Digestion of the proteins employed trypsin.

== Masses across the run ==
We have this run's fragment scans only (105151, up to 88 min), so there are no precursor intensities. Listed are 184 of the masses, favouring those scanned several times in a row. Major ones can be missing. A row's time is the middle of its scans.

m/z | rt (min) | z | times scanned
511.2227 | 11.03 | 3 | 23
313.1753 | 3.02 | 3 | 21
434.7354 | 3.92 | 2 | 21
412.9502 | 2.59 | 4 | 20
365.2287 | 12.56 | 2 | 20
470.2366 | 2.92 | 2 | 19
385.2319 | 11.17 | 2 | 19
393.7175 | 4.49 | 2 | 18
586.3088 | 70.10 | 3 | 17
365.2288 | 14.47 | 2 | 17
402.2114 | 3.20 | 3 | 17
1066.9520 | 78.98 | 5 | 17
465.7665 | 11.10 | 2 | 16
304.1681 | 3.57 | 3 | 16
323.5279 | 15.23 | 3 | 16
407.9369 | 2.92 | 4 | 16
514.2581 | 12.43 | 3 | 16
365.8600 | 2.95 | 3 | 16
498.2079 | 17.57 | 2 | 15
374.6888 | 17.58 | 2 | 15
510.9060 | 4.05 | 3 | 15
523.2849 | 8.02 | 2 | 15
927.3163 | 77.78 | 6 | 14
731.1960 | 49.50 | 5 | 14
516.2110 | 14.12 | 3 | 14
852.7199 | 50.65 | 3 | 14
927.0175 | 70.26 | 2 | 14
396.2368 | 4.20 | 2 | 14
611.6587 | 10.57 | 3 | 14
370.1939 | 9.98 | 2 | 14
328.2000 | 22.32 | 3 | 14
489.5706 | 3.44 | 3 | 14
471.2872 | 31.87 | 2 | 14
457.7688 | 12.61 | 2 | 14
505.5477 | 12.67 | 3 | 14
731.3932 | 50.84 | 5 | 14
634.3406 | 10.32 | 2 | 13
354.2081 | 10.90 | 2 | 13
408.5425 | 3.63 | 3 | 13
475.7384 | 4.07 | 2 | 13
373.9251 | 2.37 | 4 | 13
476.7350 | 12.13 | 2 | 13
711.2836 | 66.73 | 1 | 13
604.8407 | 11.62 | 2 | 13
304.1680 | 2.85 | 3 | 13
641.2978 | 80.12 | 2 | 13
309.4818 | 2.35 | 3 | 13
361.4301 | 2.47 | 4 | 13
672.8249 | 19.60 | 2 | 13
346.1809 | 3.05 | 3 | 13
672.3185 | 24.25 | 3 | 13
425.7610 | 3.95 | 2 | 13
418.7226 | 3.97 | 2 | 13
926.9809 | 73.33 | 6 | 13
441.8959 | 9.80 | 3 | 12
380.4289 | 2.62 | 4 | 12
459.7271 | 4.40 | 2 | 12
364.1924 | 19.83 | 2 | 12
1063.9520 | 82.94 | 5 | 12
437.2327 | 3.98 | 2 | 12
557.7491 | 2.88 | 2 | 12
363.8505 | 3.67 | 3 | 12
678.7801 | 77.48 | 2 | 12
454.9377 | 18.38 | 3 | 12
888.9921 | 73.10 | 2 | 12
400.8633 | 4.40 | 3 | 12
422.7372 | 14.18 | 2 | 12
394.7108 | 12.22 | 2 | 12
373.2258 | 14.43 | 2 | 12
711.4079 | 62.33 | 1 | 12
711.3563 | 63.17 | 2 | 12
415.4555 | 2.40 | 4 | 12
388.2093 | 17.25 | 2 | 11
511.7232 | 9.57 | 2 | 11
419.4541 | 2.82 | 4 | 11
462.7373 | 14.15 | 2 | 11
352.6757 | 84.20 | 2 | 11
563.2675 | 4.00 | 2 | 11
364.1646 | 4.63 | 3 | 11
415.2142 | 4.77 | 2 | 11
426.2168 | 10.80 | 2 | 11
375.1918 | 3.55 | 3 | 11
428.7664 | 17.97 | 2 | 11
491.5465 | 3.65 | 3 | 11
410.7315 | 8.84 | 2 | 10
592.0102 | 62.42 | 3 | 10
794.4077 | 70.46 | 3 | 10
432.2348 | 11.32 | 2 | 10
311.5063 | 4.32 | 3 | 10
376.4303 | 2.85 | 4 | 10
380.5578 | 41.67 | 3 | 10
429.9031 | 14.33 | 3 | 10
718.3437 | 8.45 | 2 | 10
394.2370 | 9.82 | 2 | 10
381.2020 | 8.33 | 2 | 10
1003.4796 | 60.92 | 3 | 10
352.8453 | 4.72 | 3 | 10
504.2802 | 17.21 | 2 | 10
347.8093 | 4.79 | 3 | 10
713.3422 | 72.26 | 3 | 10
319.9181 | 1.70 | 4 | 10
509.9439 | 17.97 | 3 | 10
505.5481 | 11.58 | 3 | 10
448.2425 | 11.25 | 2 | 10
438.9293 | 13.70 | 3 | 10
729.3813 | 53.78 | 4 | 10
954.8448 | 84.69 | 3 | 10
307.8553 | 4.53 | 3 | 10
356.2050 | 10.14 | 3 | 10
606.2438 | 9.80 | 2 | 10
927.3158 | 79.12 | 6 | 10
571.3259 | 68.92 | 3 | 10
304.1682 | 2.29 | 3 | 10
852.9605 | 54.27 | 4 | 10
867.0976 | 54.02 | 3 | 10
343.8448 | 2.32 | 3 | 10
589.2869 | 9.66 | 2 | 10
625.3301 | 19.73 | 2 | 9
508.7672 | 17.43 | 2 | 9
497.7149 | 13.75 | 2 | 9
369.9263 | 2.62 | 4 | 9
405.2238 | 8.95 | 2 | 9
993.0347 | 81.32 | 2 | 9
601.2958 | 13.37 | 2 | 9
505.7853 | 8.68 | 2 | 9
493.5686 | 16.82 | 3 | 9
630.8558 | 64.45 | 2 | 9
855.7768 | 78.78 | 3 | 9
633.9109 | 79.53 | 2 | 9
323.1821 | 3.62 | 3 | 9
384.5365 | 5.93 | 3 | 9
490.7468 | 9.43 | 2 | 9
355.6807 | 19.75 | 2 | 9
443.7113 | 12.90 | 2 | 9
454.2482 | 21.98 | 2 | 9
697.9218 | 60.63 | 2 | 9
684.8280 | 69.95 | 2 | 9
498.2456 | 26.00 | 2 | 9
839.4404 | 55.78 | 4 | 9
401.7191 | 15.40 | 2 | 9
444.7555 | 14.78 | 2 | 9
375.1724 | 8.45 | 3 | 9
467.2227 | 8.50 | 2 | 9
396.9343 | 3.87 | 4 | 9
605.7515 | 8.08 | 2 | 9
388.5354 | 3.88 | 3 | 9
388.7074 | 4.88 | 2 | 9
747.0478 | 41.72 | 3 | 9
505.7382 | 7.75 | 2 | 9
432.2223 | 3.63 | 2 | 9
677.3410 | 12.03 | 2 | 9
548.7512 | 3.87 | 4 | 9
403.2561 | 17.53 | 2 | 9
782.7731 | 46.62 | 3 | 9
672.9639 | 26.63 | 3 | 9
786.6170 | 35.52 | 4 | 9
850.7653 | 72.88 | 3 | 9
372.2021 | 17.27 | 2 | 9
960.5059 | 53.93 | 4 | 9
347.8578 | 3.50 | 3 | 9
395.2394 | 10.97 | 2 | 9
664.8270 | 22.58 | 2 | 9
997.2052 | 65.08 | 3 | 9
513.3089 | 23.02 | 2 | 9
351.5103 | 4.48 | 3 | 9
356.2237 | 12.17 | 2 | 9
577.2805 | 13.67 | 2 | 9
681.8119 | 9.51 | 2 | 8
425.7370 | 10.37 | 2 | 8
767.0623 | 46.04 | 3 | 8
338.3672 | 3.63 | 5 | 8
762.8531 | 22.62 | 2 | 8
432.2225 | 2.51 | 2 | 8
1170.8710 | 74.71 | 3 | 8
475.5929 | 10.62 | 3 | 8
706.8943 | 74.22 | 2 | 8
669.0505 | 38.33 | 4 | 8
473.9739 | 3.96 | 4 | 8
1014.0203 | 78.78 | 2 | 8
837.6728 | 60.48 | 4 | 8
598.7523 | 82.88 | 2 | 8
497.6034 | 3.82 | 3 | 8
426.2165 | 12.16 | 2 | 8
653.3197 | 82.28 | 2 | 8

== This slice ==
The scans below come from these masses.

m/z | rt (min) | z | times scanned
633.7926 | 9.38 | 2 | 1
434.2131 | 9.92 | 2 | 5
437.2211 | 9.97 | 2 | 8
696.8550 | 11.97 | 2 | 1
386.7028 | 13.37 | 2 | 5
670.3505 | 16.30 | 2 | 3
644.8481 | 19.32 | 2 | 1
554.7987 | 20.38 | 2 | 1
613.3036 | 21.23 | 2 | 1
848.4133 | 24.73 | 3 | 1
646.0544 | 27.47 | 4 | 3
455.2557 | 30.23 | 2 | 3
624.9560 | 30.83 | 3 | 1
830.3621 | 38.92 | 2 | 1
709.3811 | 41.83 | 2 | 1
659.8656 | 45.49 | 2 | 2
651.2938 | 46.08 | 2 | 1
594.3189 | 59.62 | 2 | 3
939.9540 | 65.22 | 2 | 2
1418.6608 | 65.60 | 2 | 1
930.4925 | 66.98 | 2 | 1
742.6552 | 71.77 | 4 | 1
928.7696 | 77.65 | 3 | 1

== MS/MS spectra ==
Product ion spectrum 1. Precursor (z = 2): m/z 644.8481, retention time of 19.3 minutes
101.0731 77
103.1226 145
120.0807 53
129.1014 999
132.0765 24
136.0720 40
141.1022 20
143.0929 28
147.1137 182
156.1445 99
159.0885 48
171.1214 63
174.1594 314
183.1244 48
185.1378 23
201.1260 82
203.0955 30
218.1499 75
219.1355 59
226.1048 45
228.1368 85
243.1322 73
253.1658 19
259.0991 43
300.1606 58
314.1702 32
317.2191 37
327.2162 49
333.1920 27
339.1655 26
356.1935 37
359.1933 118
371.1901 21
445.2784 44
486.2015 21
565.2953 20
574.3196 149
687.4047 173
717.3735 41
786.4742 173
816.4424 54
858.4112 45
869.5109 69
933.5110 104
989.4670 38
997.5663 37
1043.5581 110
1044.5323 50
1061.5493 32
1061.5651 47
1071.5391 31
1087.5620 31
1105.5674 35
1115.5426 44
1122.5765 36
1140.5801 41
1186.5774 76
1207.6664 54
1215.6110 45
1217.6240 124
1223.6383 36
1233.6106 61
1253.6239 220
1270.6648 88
Peak labels: 147.1137: y1 +K; 218.1499: y2 +A; 317.2191: y3 +V; 445.2784: y4 +Q; 574.3196: y5 +E; 687.4047: y6 +I; 786.4742: y7 +V; 933.5110: y8 +M[Oxidation]; 1061.5651: y9 +Q; 228.1368: b2 +IN; 356.1935: b3 +Q; 1071.5391: b9; 129.1014: y1-H2O; 201.1260: y2-NH3; 869.5109: y8-CH4SO; 997.5663: y9-CH4SO; 1043.5581: y9-H2O; 1044.5323: y9-NH3; 339.1655: b3-NH3; 486.2015: b4-NH3; 371.1901: int(IEQ)
Best match: INQM[Oxidation]VIEQVAK 99%

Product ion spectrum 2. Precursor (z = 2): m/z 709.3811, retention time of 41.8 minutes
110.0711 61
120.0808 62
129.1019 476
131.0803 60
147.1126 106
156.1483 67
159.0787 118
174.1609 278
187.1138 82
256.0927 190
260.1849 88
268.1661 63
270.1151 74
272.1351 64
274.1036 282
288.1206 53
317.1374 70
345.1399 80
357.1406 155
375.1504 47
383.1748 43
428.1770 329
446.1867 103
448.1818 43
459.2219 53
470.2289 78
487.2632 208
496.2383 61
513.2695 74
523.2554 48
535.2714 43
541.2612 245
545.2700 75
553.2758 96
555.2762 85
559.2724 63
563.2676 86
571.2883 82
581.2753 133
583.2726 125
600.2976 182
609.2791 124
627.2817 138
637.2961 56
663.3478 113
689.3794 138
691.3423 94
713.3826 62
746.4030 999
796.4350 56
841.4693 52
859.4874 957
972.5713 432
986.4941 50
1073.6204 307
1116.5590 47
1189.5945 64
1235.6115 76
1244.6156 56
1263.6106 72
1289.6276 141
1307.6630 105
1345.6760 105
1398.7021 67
Peak labels: 147.1126: y1 +K; 689.3794: y6; 746.4030: y7 +G; 859.4874: y8 +L; 972.5713: y9 +I; 1073.6204: y10 +T; 159.0787: b2 +AS; 274.1036: b3 +D; 345.1399: b4 +A; 446.1867: b5 +T; 559.2724: b6 +I; 129.1019: y1-H2O; 841.4693: y8-H2O; 256.0927: b3-H2O; 428.1770: b5-H2O; 541.2612: b6-H2O; 131.0803: a2; 288.1206: int(DAT); 375.1504: int(SDAT)
Best match: ASDATILGSDNLLK 99%

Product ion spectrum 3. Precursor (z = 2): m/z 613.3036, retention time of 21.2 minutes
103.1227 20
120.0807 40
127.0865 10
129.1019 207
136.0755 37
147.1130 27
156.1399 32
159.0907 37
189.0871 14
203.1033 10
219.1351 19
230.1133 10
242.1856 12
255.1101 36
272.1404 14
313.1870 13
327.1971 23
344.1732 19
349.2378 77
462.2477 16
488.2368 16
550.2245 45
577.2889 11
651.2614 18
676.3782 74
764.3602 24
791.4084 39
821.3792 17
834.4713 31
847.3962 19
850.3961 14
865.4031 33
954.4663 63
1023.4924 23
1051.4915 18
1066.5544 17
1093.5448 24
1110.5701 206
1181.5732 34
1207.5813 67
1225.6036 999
Peak labels: 462.2477: y3 +TWR; 676.3782: y5 +TI; 791.4084: y6 +D; 954.4663: y7 +Y; 1110.5701: y8 +R; 272.1404: b2 +DR; 550.2245: b4 +YD; 651.2614: b5 +T; 764.3602: b6 +I; 865.4031: b7 +T; 1051.4915: b8 +W; 344.1732: y2-NH3; 1093.5448: y8-NH3; 255.1101: b2-NH3; 847.3962: b7-H2O; 1023.4924: a8; 1225.6036: prec; 136.0755: imm Y; 159.0907: imm W
Best match: DRYDTITWR 99%

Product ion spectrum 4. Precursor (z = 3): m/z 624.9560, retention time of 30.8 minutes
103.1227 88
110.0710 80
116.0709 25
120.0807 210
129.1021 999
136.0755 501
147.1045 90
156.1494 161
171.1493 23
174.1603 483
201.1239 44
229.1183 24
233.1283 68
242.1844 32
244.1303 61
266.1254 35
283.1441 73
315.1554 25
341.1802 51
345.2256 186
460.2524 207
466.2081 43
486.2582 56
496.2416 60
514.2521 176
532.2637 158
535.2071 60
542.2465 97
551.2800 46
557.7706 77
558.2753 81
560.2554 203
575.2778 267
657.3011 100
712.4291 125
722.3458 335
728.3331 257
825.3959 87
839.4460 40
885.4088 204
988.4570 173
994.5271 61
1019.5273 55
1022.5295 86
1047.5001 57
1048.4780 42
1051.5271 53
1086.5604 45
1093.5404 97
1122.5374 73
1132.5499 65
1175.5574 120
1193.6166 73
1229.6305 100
Peak labels: 345.2256: y3 +GIR; 460.2524: y4 +N[Deamidated]; 575.2778: y5 +D; 722.3458: y6 +F; 885.4088: y7 +Y; 1048.4780: y8 +Y; 657.3011: b5; 728.3331: b6 +A; 825.3959: b7 +P; 988.4570: b8 +Y; 466.2081: int(HQEA); 110.0710: imm H; 120.0807: imm F; 136.0755: imm Y
Best match: YVHQEAPYYFDN[Deamidated]GIR 99%

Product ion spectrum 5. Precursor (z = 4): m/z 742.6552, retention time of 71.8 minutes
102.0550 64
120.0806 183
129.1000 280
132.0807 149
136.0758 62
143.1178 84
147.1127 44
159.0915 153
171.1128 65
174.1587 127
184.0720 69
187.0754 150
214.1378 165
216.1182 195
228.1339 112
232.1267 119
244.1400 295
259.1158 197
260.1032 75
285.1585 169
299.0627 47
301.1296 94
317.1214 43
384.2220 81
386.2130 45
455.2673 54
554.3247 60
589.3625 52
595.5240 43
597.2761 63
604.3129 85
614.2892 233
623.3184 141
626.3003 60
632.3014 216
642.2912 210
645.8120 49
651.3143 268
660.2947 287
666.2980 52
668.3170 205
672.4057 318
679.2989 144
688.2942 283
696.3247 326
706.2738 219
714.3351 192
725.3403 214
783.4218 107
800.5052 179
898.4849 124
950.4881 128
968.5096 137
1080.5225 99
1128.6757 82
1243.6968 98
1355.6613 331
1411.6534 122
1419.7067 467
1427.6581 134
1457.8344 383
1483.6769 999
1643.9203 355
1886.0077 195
Peak labels: 672.4057: y6; 800.5052: y7 +K; 1128.6757: y11; 1243.6968: y12 +D; 1457.8344: y14 +TL; 1643.9203: y15 +W; 1886.0077: y17 +NQ; 783.4218: b7; 968.5096: b9 +NA; 950.4881: b9-H2O; 102.0550: imm E; 159.0915: imm W
Best match: QIIIDAENALNQWTLDSAAVKPSLSIR as its M+1 isotope 90%

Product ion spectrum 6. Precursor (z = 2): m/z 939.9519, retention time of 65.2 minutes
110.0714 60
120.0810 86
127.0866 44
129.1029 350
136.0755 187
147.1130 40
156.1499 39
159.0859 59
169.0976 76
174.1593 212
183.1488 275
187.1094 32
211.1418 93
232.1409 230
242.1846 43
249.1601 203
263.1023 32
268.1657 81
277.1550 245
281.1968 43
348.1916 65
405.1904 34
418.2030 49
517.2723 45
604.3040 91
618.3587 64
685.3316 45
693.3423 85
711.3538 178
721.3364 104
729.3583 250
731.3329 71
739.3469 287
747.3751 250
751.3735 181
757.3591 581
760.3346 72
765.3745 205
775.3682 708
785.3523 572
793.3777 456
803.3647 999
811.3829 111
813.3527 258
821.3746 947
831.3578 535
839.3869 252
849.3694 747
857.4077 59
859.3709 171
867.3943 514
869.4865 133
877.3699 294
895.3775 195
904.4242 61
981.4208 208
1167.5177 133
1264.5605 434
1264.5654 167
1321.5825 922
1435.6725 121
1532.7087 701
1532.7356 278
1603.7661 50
Peak labels: 232.1409: y2 +GR; 418.2030: y4 +AD; 517.2723: y5 +V; 604.3040: y6 +S; 751.3735: y7 +F; 981.4208: y9 +DD; 1167.5177: y10 +W; 1264.5605: y11 +P; 1321.5825: y12 +G; 277.1550: b2 +YL; 348.1916: b3 +A; 1532.7356: b14; 849.3694: y8-NH3; 757.3591: y14-H2O^2+; 249.1601: a2; 268.1657: int(PIG); 120.0810: imm F; 136.0755: imm Y
Best match: YLAPIGPWDDFSVADGR 99%

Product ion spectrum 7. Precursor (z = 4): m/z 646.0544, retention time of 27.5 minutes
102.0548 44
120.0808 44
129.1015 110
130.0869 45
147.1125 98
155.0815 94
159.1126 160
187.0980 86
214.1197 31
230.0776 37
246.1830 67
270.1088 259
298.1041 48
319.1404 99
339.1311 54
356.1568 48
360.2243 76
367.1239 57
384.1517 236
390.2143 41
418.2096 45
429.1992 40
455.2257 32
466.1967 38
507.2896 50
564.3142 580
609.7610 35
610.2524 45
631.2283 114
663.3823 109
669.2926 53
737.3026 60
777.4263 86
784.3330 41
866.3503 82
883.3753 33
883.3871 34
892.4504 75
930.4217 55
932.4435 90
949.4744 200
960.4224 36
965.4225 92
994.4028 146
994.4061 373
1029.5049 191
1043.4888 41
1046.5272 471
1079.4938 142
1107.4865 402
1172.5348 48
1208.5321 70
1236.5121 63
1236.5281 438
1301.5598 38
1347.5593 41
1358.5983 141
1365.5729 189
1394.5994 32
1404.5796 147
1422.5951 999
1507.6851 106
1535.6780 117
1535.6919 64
Peak labels: 147.1125: y1 +K; 246.1830: y2 +V; 360.2243: y3 +N; 507.2896: y4 +F; 564.3142: y5 +G; 663.3823: y6 +V; 777.4263: y7 +N; 892.4504: y8 +D; 949.4744: y9 +G; 1046.5272: y10 +P; 737.3026: b6; 866.3503: b7 +E; 994.4061: b8 +Q; 1107.4865: b9 +L; 1236.5281: b10 +E; 1365.5729: b11 +E; 1422.5951: b12 +G; 1535.6780: b13 +L; 129.1015: y1-H2O; 130.0869: y1-NH3; 932.4435: y9-NH3; 1029.5049: y10-NH3; 1043.4888: b9-CH4SO; 1172.5348: b10-CH4SO; 609.7610: b10-H2O^2+; 610.2524: b10-NH3^2+; 1347.5593: b11-H2O; 1358.5983: b12-CH4SO; 1404.5796: b12-H2O; 159.1126: a2; 1079.4938: a9; 1208.5321: a10; 1394.5994: a12; 1507.6851: a13; 155.0815: int(PG); 214.1197: int(NV); 230.0776: int(DN); 270.1088: int(PGD); 319.1404: int(GFN); 384.1517: int(PGDN); 418.2096: int(NVGF); 429.1992: int(LEEG); 102.0548: imm E; 120.0808: imm F
Best match: SVEM[Oxidation]HHEQLEEGLPGDNVGFNVK 99%

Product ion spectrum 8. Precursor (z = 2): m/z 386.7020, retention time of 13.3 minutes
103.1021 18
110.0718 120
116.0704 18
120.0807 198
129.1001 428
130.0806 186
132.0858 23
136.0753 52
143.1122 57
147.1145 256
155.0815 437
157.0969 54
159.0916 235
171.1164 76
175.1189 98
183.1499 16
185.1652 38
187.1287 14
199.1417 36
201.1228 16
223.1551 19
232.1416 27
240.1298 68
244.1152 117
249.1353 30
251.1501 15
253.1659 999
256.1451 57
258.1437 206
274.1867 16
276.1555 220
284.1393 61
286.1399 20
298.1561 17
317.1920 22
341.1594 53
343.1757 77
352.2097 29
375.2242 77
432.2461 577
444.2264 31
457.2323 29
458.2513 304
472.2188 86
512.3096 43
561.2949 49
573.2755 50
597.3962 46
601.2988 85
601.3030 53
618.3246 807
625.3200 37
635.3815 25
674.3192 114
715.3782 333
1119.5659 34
Peak labels: 147.1145: y1 +K; 276.1555: y2 +E; 375.2242: y3 +V; 432.2461: y4 +G; 618.3246: y5 +W; 715.3782: y6 +P; 155.0815: b2 +GP; 341.1594: b3 +W; 258.1437: y2-H2O; 601.2988: y5-NH3; 157.0969: int(GV); 256.1451: int(PW-CO); 284.1393: int(PW); 286.1399: int(GVE); 343.1757: int(WGV); 472.2188: int(WGVE); 159.0916: imm W
Best match: GPWGVEK 99%

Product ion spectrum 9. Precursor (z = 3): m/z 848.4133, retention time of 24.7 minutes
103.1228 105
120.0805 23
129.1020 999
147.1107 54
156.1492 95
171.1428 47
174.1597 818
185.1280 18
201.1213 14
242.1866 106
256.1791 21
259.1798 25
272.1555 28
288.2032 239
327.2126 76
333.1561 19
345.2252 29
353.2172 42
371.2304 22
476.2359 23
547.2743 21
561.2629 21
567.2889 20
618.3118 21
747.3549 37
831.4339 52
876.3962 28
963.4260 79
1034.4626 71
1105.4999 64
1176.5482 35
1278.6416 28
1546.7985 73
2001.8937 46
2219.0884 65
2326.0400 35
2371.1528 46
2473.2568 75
Peak labels: 147.1107: y1 +K; 476.2359: y4 +AEE; 547.2743: y5 +A; 618.3118: y6 +A; 747.3549: y7 +E; 876.3962: y8 +E; 963.4260: y9 +S; 1034.4626: y10 +A; 1105.4999: y11 +A; 1176.5482: y12 +A; 185.1280: b2 +LA; 272.1555: b3 +S; 371.2304: b4 +V; 129.1020: y1-H2O; 353.2172: b4-H2O; 1278.6416: b17-H2O
Best match: LASVPAGGAAAAAGSSGAAAASEEAAAEEK 90%

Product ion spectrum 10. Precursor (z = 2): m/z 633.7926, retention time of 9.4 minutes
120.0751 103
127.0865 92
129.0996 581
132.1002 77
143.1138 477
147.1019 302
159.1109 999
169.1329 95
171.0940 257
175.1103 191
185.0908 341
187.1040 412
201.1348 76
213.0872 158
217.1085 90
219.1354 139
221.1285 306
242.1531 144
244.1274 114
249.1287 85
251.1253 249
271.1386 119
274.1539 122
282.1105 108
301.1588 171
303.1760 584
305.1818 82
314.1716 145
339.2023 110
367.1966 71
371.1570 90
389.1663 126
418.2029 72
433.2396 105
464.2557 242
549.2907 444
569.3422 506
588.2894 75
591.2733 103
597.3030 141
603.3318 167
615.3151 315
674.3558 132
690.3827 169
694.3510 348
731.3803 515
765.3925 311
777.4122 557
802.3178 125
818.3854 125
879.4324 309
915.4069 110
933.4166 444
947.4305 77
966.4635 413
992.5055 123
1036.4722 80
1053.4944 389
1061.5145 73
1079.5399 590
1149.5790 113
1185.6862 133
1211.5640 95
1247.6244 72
Peak labels: 303.1760: y2 +QR; 418.2029: y3 +D; 694.3510: y5 +YL; 765.3925: y6 +A; 879.4324: y7 +N; 966.4635: y8 +S; 1053.4944: y9 +S; 213.0872: b2 +DP; 1036.4722: y9-NH3; 282.1105: b3-H2O; 185.0908: a2
Best match: DPSSNAYLDQR as its M+1 isotope 99%

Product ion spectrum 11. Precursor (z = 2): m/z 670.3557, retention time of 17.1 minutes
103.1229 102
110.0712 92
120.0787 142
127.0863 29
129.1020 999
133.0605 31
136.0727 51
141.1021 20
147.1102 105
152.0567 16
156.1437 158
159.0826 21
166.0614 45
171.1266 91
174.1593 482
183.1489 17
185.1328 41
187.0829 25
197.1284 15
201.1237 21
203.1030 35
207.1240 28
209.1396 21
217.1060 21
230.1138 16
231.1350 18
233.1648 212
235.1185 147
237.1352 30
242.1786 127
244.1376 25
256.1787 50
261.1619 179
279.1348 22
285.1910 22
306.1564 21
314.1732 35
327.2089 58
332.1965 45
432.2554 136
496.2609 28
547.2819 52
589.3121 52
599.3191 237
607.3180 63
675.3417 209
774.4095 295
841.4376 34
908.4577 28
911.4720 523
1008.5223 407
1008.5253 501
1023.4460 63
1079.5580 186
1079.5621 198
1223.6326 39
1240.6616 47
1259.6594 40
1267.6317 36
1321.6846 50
Peak labels: 432.2554: y4; 547.2819: y5 +D; 675.3417: y6 +Q; 774.4095: y7 +V; 911.4720: y8 +H; 1008.5223: y9 +P; 1079.5580: y10 +A; 261.1619: b2 +FI; 332.1965: b3 +A; 908.4577: b8; 233.1648: a2; 306.1564: int(APH); 110.0712: imm H; 120.0787: imm F
Best match: FIAPHVQDGSIR 90%

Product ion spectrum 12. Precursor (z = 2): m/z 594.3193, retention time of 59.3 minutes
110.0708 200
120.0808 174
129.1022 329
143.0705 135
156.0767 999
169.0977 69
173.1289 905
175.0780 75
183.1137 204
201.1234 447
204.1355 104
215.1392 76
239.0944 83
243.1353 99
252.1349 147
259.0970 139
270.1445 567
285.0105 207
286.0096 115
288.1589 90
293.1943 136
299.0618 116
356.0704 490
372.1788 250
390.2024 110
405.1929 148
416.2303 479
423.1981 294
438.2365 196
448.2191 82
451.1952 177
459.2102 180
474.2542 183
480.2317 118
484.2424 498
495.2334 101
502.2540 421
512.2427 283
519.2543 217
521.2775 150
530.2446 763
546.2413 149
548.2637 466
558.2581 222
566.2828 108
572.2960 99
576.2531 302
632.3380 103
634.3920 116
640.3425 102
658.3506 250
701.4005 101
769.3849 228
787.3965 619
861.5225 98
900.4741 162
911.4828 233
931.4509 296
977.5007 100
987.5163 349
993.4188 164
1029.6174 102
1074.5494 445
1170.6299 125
Peak labels: 156.0767: y1 +H; 416.2303: y3 +FL; 658.3506: y5 +EI; 787.3965: y6 +E; 900.4741: y7 +I; 987.5163: y8 +S; 1074.5494: y9 +S; 201.1234: b2 +IS; 288.1589: b3 +S; 640.3425: y5-H2O; 769.3849: y6-H2O; 183.1137: b2-H2O; 270.1445: b3-H2O; 173.1289: a2; 215.1392: int(IE-CO); 243.1353: int(IE); 372.1788: int(IEE); 390.2024: int(EIF); 459.2102: int(SIEE); 110.0708: imm H; 120.0808: imm F
Best match: ISSIEEIFLH 99%

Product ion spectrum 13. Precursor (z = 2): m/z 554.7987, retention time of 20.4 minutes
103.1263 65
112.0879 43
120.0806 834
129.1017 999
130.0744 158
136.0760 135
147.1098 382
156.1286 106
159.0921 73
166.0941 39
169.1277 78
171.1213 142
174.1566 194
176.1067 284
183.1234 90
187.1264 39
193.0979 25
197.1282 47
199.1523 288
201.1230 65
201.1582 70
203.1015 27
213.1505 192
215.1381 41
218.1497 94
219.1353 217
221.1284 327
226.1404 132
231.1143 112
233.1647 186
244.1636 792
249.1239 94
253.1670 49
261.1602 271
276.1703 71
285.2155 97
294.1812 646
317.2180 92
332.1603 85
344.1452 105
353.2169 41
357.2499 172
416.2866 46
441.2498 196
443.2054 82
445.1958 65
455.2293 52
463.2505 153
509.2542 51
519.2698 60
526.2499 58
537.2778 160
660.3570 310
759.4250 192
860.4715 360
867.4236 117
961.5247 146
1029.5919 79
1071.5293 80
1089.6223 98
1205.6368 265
Peak labels: 218.1497: y2 +AK; 317.2180: y3 +V; 416.2866: y4 +V; 660.3570: y6 +DE; 759.4250: y7 +V; 860.4715: y8 +T; 961.5247: y9 +T; 249.1239: b2 +FT; 129.1017: y1-H2O; 201.1230: y2-NH3; 231.1143: b2-H2O; 332.1603: b3-H2O; 221.1284: a2; 344.1452: int(VDE); 445.1958: int(TVDE); 120.0806: imm F
Best match: FTTVDEVVAK 99%

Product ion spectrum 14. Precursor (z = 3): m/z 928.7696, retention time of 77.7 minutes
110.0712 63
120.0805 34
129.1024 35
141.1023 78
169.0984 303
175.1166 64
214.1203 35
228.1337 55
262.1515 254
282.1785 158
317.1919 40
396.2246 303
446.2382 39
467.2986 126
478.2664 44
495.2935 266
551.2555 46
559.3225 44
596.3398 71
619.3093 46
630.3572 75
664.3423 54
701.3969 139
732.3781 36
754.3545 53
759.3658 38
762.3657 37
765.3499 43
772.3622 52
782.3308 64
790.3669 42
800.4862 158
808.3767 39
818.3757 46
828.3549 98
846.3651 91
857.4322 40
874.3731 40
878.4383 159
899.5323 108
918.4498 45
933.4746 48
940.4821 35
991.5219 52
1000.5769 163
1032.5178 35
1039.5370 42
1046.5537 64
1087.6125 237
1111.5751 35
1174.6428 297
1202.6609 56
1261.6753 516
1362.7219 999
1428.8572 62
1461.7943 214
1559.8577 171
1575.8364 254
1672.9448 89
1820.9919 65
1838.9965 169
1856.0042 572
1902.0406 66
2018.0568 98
Peak labels: 175.1166: y1 +R; 619.3093: y5; 732.3781: y6 +L; 918.4498: y8 +GE; 120.0805: imm F
Best match: LSDDFFIANELIEDENGELTEVDR as its M+1 isotope 50% or something else 50%

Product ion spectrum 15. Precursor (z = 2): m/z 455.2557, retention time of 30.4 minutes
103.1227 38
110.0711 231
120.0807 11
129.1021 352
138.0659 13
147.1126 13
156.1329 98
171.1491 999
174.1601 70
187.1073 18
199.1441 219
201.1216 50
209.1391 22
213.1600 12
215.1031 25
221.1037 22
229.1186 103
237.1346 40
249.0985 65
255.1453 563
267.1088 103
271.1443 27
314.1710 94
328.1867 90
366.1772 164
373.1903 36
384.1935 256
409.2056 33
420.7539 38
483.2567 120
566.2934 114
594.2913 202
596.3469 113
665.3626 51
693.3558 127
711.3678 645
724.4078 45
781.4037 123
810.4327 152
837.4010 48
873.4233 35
Peak labels: 255.1453: y2 +HV; 483.2567: y4 +VE; 596.3469: y5 +L; 711.3678: y6 +D; 810.4327: y7 +V; 199.1441: b2 +VV; 314.1710: b3 +D; 237.1346: y2-H2O; 366.1772: y3-H2O; 693.3558: y6-H2O; 171.1491: a2; 187.1073: int(VD-CO); 201.1216: int(DL-CO); 213.1600: int(LV); 215.1031: int(VD); 229.1186: int(DL); 249.0985: int(EH-H2O); 267.1088: int(EH); 328.1867: int(VDL); 110.0711: imm H
Best match: VVDLVEHV 99%

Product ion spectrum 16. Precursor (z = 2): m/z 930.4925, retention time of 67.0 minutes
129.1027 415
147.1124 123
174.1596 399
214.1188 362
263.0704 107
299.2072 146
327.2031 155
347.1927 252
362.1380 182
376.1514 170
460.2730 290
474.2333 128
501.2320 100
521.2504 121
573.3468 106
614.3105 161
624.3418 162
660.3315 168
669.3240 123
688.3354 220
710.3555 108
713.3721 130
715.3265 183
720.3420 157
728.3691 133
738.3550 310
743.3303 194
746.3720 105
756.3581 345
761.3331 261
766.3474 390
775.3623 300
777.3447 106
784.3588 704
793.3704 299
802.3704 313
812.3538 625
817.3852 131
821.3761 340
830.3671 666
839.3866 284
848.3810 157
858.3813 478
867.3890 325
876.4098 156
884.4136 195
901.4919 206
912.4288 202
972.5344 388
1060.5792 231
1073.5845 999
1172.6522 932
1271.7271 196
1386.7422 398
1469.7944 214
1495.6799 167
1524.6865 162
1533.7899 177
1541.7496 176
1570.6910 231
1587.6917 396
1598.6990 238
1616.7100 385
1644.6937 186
Peak labels: 147.1124: y1 +K; 347.1927: y3 +AE; 460.2730: y4 +I; 901.4919: y8; 972.5344: y9 +A; 1073.5845: y10 +T; 1172.6522: y11 +V; 1271.7271: y12 +V; 1386.7422: y13 +D; 1533.7899: y14 +M[Oxidation]; 214.1188: b3 +GGV; 327.2031: b4 +I; 474.2333: b5 +M[Oxidation]; 688.3354: b7 +DV; 129.1027: y1-H2O; 1469.7944: y14-CH4SO; 299.2072: a4; 362.1380: int(M[Oxidation]DV); 376.1514: int(IM[Oxidation]D)
Best match: GGVIM[Oxidation]DVVTAEQAIIAEK 99%

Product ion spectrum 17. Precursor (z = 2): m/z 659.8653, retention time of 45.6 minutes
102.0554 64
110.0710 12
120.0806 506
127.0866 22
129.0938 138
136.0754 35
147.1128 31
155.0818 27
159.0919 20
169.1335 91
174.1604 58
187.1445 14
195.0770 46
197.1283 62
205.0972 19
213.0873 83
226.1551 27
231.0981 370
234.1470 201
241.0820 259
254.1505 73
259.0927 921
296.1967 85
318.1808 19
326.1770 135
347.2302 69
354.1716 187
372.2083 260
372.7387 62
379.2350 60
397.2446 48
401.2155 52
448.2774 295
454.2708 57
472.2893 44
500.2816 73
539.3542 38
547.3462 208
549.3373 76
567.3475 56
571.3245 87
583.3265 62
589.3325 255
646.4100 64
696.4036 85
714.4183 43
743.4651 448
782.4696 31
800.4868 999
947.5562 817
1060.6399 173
Peak labels: 147.1128: y1 +K; 234.1470: y2 +S; 347.2302: y3 +I; 448.2774: y4 +T; 547.3462: y5 +V; 646.4100: y6 +V; 743.4651: y7 +P; 800.4868: y8 +G; 947.5562: y9 +F; 1060.6399: y10 +I; 259.0927: b2 +EE; 782.4696: y8-H2O; 241.0820: b2-H2O; 102.0554: a1; 231.0981: a2; 127.0866: int(GP-CO); 155.0818: int(GP); 169.1335: int(PV-CO); 197.1283: int(PV); 205.0972: int(FG); 254.1505: int(GPV); 296.1967: int(PVV); 318.1808: int(IFG); 397.2446: int(PVVT); 401.2155: int(FGPV); 120.0806: imm F
Best match: EEIFGPVVTISK 99%

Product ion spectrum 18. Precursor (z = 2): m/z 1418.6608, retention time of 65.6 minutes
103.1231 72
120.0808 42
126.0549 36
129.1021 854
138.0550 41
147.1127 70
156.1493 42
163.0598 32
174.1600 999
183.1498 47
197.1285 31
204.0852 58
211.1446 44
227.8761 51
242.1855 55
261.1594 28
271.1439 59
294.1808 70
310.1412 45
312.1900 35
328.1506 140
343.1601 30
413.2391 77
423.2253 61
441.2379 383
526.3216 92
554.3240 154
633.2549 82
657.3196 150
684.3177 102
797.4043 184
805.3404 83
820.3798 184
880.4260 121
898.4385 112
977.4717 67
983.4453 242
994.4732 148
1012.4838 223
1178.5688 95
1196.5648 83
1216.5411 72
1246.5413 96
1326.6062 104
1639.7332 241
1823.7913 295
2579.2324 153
Peak labels: 147.1127: y1 +K; 294.1808: y2 +F; 657.3196: y5 +SEF; 820.3798: y6 +Y; 983.4453: y7 +Y; 1326.6062: y10 +DLD; 1639.7332: y13 +PSE; 1823.7913: y15 +PS; 211.1446: b2 +IP; 312.1900: b3 +T; 441.2379: b4 +E; 554.3240: b5 +I; 797.4043: b7 +QD; 898.4385: b8 +T; 1012.4838: b9 +N; 1196.5648: b11 +PS; 129.1021: y1-H2O; 423.2253: b4-H2O; 880.4260: b8-H2O; 994.4732: b9-H2O; 1178.5688: b11-H2O; 183.1498: a2; 413.2391: a4; 526.3216: a5; 310.1412: int(PTE-H2O); 328.1506: int(PTE); 684.3177: int(PTEIQD); 120.0808: imm F
Best match: IPTEIQDTNPSPSEDLDYYSEFFK as its M+1 isotope 90%

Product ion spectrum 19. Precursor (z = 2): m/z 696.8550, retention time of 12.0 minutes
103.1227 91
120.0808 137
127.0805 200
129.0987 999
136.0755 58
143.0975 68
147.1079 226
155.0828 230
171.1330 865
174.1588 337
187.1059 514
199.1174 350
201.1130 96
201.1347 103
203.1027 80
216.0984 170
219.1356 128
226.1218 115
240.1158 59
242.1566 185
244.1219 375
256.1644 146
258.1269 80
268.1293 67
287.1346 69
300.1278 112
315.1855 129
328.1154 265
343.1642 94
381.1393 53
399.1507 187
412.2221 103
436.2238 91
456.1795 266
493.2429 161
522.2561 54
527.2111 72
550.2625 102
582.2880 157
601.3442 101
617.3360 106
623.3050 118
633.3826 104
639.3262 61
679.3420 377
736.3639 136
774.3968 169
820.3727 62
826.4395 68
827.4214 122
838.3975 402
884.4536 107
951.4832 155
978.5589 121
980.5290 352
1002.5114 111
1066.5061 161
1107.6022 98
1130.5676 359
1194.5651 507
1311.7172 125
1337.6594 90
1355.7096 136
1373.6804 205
Peak labels: 522.2561: y4; 623.3050: y5 +T; 838.3975: y7 +SQ; 951.4832: y8 +I; 1066.5061: y9 +D; 1194.5651: y11 +GA; 256.1644: b3 +VVG; 774.3968: y7-CH4SO; 1002.5114: y9-CH4SO; 1130.5676: y11-CH4SO
Best match: VVGADISQTM[Oxidation]VEK 90%

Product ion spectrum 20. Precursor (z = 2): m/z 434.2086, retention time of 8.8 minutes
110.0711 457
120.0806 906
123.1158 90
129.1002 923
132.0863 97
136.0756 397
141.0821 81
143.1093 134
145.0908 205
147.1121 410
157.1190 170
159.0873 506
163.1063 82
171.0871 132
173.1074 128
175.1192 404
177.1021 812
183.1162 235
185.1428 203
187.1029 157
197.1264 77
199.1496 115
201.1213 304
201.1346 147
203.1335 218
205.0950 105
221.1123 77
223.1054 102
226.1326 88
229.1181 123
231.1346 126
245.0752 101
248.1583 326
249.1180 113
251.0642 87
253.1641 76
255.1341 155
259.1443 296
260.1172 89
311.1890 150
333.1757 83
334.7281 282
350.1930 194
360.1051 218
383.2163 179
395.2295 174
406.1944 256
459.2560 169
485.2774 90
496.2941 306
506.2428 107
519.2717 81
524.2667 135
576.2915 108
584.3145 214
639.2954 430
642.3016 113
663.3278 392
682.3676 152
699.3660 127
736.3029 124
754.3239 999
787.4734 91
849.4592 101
Peak labels: 147.1121: y1 +K; 248.1583: y2 +T; 395.2295: y3 +F; 524.2667: y4 +E; 639.2954: y5 +D; 754.3239: y6 +D; 229.1181: b2 +LD; 129.1002: y1-H2O; 231.1346: y2-NH3; 736.3029: y6-H2O; 201.1213: a2; 360.1051: int(DDE); 120.0806: imm F
Best match: LDDEFTK 99%

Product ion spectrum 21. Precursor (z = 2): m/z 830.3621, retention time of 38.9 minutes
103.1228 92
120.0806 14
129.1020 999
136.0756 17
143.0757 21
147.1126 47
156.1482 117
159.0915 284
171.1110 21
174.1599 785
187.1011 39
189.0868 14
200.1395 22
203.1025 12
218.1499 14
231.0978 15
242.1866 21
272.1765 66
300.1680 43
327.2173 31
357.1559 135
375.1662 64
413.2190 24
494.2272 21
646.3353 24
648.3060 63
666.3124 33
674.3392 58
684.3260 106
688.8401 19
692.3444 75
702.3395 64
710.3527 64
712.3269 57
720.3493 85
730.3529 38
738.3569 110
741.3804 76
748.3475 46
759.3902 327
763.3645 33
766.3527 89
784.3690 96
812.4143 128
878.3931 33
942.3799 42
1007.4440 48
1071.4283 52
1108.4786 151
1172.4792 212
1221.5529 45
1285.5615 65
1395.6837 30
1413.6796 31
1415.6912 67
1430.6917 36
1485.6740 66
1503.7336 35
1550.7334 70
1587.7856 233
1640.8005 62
Peak labels: 147.1126: y1 +K; 218.1499: y2 +A; 494.2272: y4 +EM[Oxidation]; 712.3269: y6 +FA; 942.3799: y8 +DD; 1071.4283: y9 +E; 1172.4792: y10 +T; 1285.5615: y11 +I; 189.0868: b2 +ST; 375.1662: b3 +W; 129.1020: y1-H2O; 200.1395: y2-H2O; 763.3645: y7-CH4SO; 878.3931: y8-CH4SO; 1108.4786: y10-CH4SO; 357.1559: b3-H2O; 120.0806: imm F; 159.0915: imm W
Best match: STWITEDDFAEM[Oxidation]AK 99%

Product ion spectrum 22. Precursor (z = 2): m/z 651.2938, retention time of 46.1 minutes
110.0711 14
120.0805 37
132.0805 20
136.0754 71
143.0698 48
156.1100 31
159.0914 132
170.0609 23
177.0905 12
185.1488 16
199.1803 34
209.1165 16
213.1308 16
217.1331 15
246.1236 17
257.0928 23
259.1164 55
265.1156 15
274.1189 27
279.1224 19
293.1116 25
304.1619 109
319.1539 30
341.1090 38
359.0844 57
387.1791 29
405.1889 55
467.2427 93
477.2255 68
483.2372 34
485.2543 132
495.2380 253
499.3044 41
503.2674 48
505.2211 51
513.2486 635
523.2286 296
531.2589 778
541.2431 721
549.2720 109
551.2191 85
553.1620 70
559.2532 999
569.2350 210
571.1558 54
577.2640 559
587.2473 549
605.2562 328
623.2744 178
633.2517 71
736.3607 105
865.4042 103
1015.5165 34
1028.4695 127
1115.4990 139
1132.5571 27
Peak labels: 304.1619: y2 +ER; 623.2744: y5 +FGD; 736.3607: y6 +I; 865.4042: y7 +E; 1028.4695: y8 +Y; 1115.4990: y9 +S; 274.1189: b2 +WS; 246.1236: a2; 120.0805: imm F; 136.0754: imm Y; 159.0914: imm W
Best match: WSYEIFGDER 99%

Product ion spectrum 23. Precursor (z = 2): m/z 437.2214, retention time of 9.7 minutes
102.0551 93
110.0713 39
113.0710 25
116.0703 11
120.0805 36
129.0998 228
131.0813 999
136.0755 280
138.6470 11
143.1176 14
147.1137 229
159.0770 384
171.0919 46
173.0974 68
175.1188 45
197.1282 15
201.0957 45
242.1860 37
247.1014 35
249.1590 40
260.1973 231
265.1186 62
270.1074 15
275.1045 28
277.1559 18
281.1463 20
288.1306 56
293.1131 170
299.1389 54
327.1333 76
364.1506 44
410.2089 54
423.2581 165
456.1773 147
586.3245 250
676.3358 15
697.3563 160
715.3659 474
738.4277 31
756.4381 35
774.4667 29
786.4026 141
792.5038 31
Peak labels: 147.1137: y1 +K; 260.1973: y2 +L; 423.2581: y3 +Y; 586.3245: y4 +Y; 715.3659: y5 +E; 786.4026: y6 +A; 159.0770: b2 +SA; 242.1860: y2-H2O; 697.3563: y5-H2O; 270.1074: b3-H2O; 131.0813: a2; 249.1590: int(YL-CO); 265.1186: int(EY-CO); 275.1045: int(EY-H2O); 277.1559: int(YL); 293.1131: int(EY); 299.1389: int(YY-CO); 327.1333: int(YY); 364.1506: int(AEY); 456.1773: int(EYY); 102.0551: imm E; 136.0755: imm Y
Best match: SAEYYLK 99%

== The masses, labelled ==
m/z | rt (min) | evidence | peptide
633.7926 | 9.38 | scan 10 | DPSSNAYLDQR as its M+1 isotope
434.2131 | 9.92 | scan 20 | LDDEFTK
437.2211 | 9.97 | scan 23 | SAEYYLK
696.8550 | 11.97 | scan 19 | VVGADISQTM[Oxidation]VEK
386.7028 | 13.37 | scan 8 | GPWGVEK
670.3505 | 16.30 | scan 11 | FIAPHVQDGSIR
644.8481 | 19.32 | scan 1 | INQM[Oxidation]VIEQVAK
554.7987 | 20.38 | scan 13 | FTTVDEVVAK
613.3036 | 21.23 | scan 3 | DRYDTITWR
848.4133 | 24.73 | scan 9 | LASVPAGGAAAAAGSSGAAAASEEAAAEEK
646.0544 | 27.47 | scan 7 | SVEM[Oxidation]HHEQLEEGLPGDNVGFNVK
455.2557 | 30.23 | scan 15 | VVDLVEHV
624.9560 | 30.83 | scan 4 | YVHQEAPYYFDN[Deamidated]GIR
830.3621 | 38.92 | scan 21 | STWITEDDFAEM[Oxidation]AK
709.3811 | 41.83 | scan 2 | ASDATILGSDNLLK
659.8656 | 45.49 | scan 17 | EEIFGPVVTISK
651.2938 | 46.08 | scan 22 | WSYEIFGDER
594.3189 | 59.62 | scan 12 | ISSIEEIFLH
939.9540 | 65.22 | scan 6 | YLAPIGPWDDFSVADGR
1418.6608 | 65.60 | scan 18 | IPTEIQDTNPSPSEDLDYYSEFFK as its M+1 isotope
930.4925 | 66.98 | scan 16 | GGVIM[Oxidation]DVVTAEQAIIAEK
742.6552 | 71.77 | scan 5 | QIIIDAENALNQWTLDSAAVKPSLSIR as its M+1 isotope
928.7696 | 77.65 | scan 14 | LSDDFFIANELIEDENGELTEVDR as its M+1 isotope (uncertain)